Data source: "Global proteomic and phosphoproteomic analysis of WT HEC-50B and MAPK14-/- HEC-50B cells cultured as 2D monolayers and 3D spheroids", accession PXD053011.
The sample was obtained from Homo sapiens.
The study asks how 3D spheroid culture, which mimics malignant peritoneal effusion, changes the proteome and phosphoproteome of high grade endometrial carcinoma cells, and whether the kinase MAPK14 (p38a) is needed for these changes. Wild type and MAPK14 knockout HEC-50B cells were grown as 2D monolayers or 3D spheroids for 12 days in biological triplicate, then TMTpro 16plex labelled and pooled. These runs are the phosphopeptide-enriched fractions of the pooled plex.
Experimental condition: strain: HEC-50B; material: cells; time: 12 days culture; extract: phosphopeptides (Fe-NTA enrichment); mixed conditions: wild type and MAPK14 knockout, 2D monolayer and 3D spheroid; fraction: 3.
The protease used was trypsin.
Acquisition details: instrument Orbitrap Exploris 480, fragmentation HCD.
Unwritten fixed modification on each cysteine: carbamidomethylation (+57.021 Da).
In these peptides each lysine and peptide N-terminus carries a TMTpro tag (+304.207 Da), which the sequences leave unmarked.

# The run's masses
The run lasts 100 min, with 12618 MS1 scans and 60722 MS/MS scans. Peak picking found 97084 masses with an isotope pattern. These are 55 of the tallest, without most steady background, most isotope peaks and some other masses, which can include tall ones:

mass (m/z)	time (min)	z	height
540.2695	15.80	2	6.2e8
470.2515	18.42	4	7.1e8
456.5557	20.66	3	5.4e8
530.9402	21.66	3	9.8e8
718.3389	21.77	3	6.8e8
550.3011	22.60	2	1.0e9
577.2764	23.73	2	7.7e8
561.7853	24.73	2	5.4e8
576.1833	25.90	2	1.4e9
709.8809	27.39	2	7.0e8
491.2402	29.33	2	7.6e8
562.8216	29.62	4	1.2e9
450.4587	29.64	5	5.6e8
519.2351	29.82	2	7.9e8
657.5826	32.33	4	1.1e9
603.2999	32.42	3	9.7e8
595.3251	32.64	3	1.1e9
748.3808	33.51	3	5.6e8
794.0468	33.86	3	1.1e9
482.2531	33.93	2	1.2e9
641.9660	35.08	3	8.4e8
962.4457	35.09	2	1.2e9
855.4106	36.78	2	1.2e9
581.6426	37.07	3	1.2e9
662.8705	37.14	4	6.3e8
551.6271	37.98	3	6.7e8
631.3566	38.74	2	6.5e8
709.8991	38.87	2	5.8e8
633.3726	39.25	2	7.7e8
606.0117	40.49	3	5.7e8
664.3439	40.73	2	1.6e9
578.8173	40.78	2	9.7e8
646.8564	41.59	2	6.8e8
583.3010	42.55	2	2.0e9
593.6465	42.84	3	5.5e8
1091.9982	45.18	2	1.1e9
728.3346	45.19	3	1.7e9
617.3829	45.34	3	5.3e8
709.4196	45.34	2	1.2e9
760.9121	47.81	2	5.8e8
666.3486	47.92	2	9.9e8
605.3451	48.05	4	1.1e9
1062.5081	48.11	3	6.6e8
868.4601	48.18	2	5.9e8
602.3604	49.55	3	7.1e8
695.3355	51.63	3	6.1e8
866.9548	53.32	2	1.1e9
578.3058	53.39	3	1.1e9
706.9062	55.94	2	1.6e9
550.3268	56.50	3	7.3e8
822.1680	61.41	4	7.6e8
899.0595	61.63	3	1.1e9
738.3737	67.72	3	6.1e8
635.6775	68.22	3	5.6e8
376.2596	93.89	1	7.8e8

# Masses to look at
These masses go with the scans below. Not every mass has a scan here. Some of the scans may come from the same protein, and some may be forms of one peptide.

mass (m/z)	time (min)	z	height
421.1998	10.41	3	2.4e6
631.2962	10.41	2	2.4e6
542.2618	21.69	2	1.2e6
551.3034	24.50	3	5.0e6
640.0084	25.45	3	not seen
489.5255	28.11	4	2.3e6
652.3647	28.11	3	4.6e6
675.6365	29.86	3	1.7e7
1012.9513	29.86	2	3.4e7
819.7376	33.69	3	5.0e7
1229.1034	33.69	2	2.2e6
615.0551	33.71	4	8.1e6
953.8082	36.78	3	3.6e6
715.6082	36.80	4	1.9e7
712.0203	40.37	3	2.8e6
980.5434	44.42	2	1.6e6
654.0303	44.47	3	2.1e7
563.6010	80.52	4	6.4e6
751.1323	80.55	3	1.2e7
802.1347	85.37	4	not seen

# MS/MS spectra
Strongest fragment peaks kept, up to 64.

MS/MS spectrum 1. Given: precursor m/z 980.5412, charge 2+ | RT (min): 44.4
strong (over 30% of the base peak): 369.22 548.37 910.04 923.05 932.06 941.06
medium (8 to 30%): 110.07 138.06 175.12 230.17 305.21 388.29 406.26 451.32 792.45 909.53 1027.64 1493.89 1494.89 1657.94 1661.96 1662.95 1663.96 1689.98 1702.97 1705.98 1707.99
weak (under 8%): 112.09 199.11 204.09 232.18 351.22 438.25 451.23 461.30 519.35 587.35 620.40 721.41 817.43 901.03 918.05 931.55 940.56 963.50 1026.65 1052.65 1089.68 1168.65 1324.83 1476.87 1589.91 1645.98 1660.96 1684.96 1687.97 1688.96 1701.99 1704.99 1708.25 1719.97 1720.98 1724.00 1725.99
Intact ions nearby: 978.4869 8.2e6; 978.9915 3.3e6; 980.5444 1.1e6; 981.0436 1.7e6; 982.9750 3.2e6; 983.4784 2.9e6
Fragment annotation:
112.09,Imm-R-NH3
175.12,y1+
305.21,tag ion
351.22,y3-H2O+
369.22,y3+
406.26,b1+
438.25,y4-H3PO4+
519.35,b2+
620.40,b3+
792.45,b5+
931.55,precursor-H3PO4++
1168.65,y7+
1493.89,b9-H3PO4+
1687.97,b11-H3PO4+
Suggested sequence: TLTGDVKTS(+79.97)PPR
Estimated confidence: confident, 98%
From: AKT-interacting protein (AKTIP, Q9H8T0)

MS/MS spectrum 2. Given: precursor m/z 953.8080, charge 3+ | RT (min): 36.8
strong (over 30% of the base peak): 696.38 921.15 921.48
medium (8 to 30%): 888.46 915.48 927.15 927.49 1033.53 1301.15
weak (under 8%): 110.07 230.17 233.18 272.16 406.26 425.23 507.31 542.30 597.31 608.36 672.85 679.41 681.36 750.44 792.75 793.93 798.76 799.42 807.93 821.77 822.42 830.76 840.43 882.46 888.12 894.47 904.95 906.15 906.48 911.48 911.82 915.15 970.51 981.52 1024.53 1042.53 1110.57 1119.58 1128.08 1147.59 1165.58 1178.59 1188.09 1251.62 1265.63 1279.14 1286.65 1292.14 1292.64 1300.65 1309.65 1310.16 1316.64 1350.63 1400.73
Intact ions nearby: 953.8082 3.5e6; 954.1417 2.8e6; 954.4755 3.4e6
Fragment annotation:
110.07,Imm-H
272.16,y3+
406.26,b1+
425.23,internal PGRN
507.31,b2+
542.30,y5+
608.36,b3+
672.85,b11-NH3++
681.36,b11++
696.38,y7+
799.42,b14-NH3++
807.93,b14++
822.42,y9-H3PO4+
921.15,precursor-H3PO4+++
921.48,precursor-H3PO4+++ isotope
970.51,b17++
981.52,b8+
1033.53,b19-H3PO4++
1110.57,b21-H3PO4++
1128.08,y24-H3PO4++
1147.59,y12-H3PO4+
1178.59,y25-H3PO4++
1400.73,y15-H3PO4+
Suggested sequence: TTTAAGSSHSRPGVPVEGS(+79.97)PGRNPGV
Estimated confidence: confident, 99%
From: Metal transporter CNNM3 (CNNM3, Q8NE01)

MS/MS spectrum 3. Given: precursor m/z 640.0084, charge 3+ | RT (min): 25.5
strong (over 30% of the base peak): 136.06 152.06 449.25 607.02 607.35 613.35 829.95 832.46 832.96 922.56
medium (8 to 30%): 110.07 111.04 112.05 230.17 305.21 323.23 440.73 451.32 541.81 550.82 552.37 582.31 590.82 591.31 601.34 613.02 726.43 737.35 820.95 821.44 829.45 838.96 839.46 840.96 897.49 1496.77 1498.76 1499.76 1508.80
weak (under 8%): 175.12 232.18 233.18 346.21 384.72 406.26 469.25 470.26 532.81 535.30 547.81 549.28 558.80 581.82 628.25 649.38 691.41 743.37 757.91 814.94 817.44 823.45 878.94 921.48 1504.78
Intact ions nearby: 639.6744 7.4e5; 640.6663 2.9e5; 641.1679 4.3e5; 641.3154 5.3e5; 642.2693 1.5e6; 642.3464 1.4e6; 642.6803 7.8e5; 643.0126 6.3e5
Fragment annotation:
110.07,Imm-H
305.21,tag ion
346.21,b3++
406.26,b1+
449.25,b5-H3PO4++
451.32,y1+
535.30,b2+
552.37,y2+
590.82,b8-H3PO4++
607.02,precursor-H3PO4+++
607.35,precursor-H3PO4+++ isotope
691.41,b3+
726.43,y4+
897.49,b5-H3PO4+
922.56,y6+
Suggested sequence: TERHS(+79.97)PVSSTK picked at isotope +1
Estimated confidence: confident, 99%
From: Ankyrin-2 (ANK2, Q01484)

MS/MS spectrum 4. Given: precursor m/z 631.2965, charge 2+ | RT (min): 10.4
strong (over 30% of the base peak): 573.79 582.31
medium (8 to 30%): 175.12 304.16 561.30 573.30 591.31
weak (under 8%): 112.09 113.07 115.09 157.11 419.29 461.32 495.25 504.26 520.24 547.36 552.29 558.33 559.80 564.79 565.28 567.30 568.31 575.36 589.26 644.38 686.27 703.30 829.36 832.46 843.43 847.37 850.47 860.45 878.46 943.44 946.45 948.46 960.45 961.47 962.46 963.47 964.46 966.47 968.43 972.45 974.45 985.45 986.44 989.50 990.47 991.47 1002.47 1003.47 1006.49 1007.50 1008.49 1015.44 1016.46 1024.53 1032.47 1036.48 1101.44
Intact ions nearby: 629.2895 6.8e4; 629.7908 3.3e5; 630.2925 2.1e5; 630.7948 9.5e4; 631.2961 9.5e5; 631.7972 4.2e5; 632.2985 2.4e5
Fragment annotation:
112.09,Imm-R-NH3
157.11,y1-H2O+
175.12,y1+
304.16,y2+
461.32,b1+
495.25,b6-H3PO4++
520.24,y4+
547.36,a2+
558.33,b2-NH3+
575.36,b2+
582.31,precursor-H3PO4++
589.26,y5-H3PO4+
644.38,b3-H3PO4+
703.30,y6-H3PO4+
860.45,b5-H3PO4+
989.50,b6-H3PO4+
Suggested sequence: RNS(+79.97)SEER
Estimated confidence: confident, 98%
From: Cytokine-like nuclear factor N-PAC (GLYR1, Q49A26)

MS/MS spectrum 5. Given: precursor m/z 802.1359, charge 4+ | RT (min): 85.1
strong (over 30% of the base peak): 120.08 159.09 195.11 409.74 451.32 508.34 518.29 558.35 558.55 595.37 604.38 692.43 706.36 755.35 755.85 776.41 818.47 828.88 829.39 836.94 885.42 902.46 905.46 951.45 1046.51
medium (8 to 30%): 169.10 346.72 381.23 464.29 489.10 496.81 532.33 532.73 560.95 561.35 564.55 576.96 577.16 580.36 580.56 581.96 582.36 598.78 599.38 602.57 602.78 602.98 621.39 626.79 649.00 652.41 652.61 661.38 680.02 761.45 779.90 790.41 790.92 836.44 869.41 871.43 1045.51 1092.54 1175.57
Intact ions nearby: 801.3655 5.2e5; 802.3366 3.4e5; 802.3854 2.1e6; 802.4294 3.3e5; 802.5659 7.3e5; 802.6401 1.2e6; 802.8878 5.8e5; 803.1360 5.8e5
Fragment annotation:
120.08,Imm-F
346.72,y4++
381.23,y5-H3PO4++
409.74,y6-H3PO4++
451.32,y1+
508.34,y2+
518.29,b3-H3PO4+
595.37,y3+
598.78,b8++
692.43,y4+
706.36,b11-H3PO4++
755.35,b11++
755.85,b11++ isotope
761.45,y5-H3PO4+
779.90,b12-H3PO4++
818.47,y6-H3PO4+
828.88,b12++
829.39,b12++ isotope
836.44,b13-H3PO4++
836.94,b13-H3PO4++ isotope
869.41,b5+
885.42,b13++
Suggested sequence: SGS(+79.97)PRPTEPTDFLMLFEGS(+79.97)PSGK
Estimated confidence: probable, 90%
Competing matches: S(+79.97)GSPRPTEPTDFLMLFEGS(+79.97)PSGK (unlikely, 5%)
From: Centrosomal protein of 131 kDa (CEP131, Q9UPN4)

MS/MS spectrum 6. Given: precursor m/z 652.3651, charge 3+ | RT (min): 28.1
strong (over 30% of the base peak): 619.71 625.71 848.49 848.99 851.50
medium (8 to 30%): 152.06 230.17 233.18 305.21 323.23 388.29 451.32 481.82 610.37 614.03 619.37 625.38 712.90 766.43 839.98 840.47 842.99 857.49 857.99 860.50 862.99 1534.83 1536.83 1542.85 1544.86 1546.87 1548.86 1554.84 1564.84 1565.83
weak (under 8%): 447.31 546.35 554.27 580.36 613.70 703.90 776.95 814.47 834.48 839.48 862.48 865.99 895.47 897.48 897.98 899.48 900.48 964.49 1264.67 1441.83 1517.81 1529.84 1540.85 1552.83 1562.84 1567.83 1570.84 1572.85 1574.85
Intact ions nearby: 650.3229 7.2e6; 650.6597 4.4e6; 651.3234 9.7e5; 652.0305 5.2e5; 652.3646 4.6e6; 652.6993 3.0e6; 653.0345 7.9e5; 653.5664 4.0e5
Fragment annotation:
305.21,tag ion
447.31,b2++
451.32,y1+
481.82,b3-H3PO4++
546.35,b4-H3PO4++
580.36,y2+
619.71,precursor-H3PO4+++
703.90,b7-H3PO4++
766.43,y4+
895.47,y5+
964.49,y6-H3PO4+
Suggested sequence: KRS(+79.97)EGEEK
Estimated confidence: confident, 99%
From: AKT-interacting protein (AKTIP, Q9H8T0)

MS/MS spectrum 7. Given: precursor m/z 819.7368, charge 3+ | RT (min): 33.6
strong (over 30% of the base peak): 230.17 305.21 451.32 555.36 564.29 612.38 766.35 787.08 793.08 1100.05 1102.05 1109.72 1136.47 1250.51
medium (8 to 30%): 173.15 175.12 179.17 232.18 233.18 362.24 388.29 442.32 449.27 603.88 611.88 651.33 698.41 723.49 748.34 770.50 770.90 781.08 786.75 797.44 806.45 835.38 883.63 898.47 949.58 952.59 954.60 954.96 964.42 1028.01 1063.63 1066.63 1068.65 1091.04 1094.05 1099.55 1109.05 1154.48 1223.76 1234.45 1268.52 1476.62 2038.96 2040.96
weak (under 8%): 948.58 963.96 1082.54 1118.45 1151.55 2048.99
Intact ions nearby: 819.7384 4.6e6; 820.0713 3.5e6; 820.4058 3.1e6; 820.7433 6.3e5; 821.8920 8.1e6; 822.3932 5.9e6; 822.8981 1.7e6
Fragment annotation:
305.21,tag ion
362.24,b1+
442.32,y2++
449.27,b2+
451.32,y1+
555.36,y4++
564.29,b3+
603.88,y5-NH3++
612.38,y5++
651.33,b4+
698.41,y7++
748.34,b5-H2O+
766.35,b5+
787.08,precursor-H3PO4+++
797.44,y9-H3PO4++
835.38,b6-H3PO4+
883.63,y2+
898.47,y11-H3PO4++
954.96,b13-H3PO4++
964.42,b7-H3PO4+
1109.72,y4+
1136.47,b9-H3PO4+
1223.76,y5+
1234.45,b9+
1250.51,b10-H3PO4+
Suggested sequence: GSDSDS(+79.97)EGDNPEKK
Estimated confidence: confident, 99%
From: Vacuolar protein sorting-associated protein 4A (VPS4A, Q9UN37)

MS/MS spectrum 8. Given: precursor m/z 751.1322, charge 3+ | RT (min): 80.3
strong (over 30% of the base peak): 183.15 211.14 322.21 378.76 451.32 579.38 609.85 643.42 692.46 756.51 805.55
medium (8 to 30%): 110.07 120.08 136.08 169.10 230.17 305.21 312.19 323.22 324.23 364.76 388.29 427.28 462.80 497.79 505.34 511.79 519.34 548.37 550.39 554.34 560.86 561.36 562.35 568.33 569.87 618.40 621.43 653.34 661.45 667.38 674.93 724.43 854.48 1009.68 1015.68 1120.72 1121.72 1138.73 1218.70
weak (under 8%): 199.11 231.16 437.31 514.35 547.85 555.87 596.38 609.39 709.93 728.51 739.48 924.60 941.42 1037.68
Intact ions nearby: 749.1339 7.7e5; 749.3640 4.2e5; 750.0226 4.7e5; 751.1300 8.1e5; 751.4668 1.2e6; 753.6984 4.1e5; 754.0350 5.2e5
Fragment annotation:
169.10,internal PA
183.15,internal LP-CO
199.11,internal TP
211.14,internal LP
231.16,b1++
305.21,tag ion
312.19,internal ITP
322.21,b3-H3PO4++
324.23,internal PII
378.76,b4-H3PO4++
427.28,b5-H3PO4++
437.31,internal PIIL
451.32,y1+
462.80,b6-H3PO4++
511.79,b6++
519.34,b7-H3PO4++
562.35,y2-NH3+
568.33,b7++
569.87,b8-H3PO4++
579.38,y2+
609.85,b8-H2O++
618.40,b9-H3PO4++
643.42,b3-H3PO4+
667.38,b9++
674.93,b10-H3PO4++
692.46,y3+
756.51,b4-H3PO4+
805.55,y4+
854.48,b4+
924.60,b6-H3PO4+
1015.68,y6+
1037.68,b7-H3PO4+
1138.73,b8-H3PO4+
1218.70,b8-H2O+
Suggested sequence: RVT(+79.97)LPAITPIILQK
Estimated confidence: confident, 99%
From: Isoform 2 of Growth factor receptor-bound protein 14 (GRB14, Q14449-2)

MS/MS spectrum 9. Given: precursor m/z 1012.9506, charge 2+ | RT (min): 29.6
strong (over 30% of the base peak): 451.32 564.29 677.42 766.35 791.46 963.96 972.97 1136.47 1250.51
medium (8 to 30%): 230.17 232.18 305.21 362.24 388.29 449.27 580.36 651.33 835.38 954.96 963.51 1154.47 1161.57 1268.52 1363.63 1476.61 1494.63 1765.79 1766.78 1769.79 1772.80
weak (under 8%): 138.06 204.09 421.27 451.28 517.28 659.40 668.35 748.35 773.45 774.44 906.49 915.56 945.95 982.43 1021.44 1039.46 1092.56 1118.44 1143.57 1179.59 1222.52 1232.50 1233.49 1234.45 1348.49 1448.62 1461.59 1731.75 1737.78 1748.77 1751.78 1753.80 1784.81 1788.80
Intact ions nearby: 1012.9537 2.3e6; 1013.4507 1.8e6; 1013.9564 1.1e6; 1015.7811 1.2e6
Compared with scan 7, this peptide measures about 432.30 Da lighter. The peaks in common include that scan's b1+, b2+, b3+, b4+, b5+, b9+ and y1+. Shifted by that mass: scan 7's y4+ to 677.42 (y3+ here), y5+ to 791.46 (y4+ here).
Fragment annotation:
305.21,tag ion
362.24,b1+
421.27,a2+
449.27,b2+
451.32,y1+
564.29,b3+
580.36,y2+
651.33,b4+
659.40,y3-H2O+
677.42,y3+
748.35,b5-H2O+
766.35,b5+
773.45,y4-H2O+
774.44,y4-NH3+
791.46,y4+
835.38,b6-H3PO4+
906.49,y5+
963.51,y6+
963.96,precursor-H3PO4++
1021.44,b8-H3PO4+
1092.56,y7+
1136.47,b9-H3PO4+
1161.57,y8-H3PO4+
1234.45,b9+
1250.51,b10-H3PO4+
1348.49,b10+
1363.63,y10-H3PO4+
1476.61,b12-H3PO4+
Suggested sequence: GSDSDS(+79.97)EGDNPEK
Estimated confidence: confident, 99%
From: Vacuolar protein sorting-associated protein 4A (VPS4A, Q9UN37)

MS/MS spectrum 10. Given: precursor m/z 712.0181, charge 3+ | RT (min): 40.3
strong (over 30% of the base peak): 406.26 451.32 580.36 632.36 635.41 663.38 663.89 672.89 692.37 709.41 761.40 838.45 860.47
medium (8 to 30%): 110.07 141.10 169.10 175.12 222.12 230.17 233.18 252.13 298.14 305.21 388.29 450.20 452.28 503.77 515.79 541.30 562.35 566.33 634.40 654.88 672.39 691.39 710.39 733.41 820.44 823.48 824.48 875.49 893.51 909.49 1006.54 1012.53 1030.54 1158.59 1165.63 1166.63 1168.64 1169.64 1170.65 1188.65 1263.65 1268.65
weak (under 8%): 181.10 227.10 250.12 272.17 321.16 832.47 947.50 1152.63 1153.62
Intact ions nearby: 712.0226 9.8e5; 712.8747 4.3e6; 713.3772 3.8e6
Fragment annotation:
141.10,internal PA-CO
169.10,internal PA
227.10,internal PE
298.14,internal PAE
305.21,tag ion
406.26,b1+
451.32,y1+
503.77,y6++
562.35,y2-H2O+
580.36,y2+
632.36,b3+
709.41,y3+
733.41,a4+
761.40,b4+
820.44,y4-H2O+
832.47,a5+
838.45,y4+
860.47,b5+
909.49,y5+
947.50,b6+
1006.54,y6+
1030.54,b7-H3PO4+
Suggested sequence: TPEEVST(+79.97)PAEEEK
Estimated confidence: probable, 95%
From: Ankyrin-2 (ANK2, Q01484)

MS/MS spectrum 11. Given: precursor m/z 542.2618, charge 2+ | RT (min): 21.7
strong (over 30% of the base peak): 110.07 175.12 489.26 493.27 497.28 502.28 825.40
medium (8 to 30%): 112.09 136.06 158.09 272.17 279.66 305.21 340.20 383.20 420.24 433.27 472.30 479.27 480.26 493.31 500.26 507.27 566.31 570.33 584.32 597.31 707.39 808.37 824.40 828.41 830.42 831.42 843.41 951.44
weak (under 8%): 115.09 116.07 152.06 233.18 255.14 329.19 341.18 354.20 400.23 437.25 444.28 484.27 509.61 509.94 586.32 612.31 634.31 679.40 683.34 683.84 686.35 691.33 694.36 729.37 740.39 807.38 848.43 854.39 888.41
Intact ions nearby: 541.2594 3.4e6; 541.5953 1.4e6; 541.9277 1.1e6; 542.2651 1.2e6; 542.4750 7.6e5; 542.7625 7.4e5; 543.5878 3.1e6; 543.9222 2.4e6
Fragment annotation:
112.09,Imm-R-NH3
158.09,y1-NH3+
175.12,y1+
255.14,y2-NH3+
272.17,y2+
305.21,tag ion
329.19,y3+
383.20,y4-NH3+
400.23,y4+
420.24,b1+
480.26,y5-NH3+
489.26,b2-H3PO4+
493.27,precursor-H3PO4++
497.28,y5+
566.31,y6-H3PO4+
586.32,b3-H3PO4+
Suggested sequence: DS(+79.97)PAGPR
Estimated confidence: confident, 99%
From: Centrosomal protein of 131 kDa (CEP131, Q9UPN4)

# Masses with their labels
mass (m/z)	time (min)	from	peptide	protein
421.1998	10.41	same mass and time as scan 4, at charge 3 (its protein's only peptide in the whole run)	RNS(+79.97)SEER	GLYR1 (rests on one peptide)
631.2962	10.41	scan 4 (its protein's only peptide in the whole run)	RNS(+79.97)SEER	GLYR1 (rests on one peptide)
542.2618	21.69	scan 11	DS(+79.97)PAGPR	CEP131
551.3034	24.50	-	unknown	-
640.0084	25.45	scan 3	TERHS(+79.97)PVSSTK picked at isotope +1	ANK2
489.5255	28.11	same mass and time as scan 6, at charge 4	KRS(+79.97)EGEEK	AKTIP
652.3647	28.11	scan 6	KRS(+79.97)EGEEK	AKTIP
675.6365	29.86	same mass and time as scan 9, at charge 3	GSDSDS(+79.97)EGDNPEK	VPS4A
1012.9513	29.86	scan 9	GSDSDS(+79.97)EGDNPEK	VPS4A
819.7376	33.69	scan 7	GSDSDS(+79.97)EGDNPEKK	VPS4A
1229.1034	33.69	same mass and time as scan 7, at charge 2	GSDSDS(+79.97)EGDNPEKK	VPS4A
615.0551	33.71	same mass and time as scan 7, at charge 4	GSDSDS(+79.97)EGDNPEKK	VPS4A
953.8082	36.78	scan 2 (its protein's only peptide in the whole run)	TTTAAGSSHSRPGVPVEGS(+79.97)PGRNPGV	CNNM3 (rests on one peptide)
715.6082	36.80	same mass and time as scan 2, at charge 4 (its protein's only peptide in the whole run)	TTTAAGSSHSRPGVPVEGS(+79.97)PGRNPGV	CNNM3 (rests on one peptide)
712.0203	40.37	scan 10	TPEEVST(+79.97)PAEEEK	ANK2
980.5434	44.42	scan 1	TLTGDVKTS(+79.97)PPR	AKTIP
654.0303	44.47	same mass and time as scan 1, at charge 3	TLTGDVKTS(+79.97)PPR	AKTIP
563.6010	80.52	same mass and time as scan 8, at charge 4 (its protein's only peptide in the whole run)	RVT(+79.97)LPAITPIILQK	GRB14 (rests on one peptide)
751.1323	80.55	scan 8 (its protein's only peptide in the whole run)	RVT(+79.97)LPAITPIILQK	GRB14 (rests on one peptide)
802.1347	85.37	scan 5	SGS(+79.97)PRPTEPTDFLMLFEGS(+79.97)PSGK (site uncertain)	CEP131

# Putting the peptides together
- Scans 1 and 6: 2 peptides of AKT-interacting protein (AKTIP, Q9H8T0). These scans cover residues 14-33 of its 292 residues.
- Scans 3 and 10: 2 peptides of Ankyrin-2 (ANK2, Q01484). These scans cover residues 1887-1897 and 3797-3809 of its 3957 residues.
- Scans 5 and 11: 2 peptides of Centrosomal protein of 131 kDa (CEP131, Q9UPN4). These scans cover residues 87-109 and 149-155 of its 1083 residues.
- Scans 7 and 9: 2 peptides of Vacuolar protein sorting-associated protein 4A (VPS4A, Q9UN37). These scans cover residues 94-107 of its 437 residues.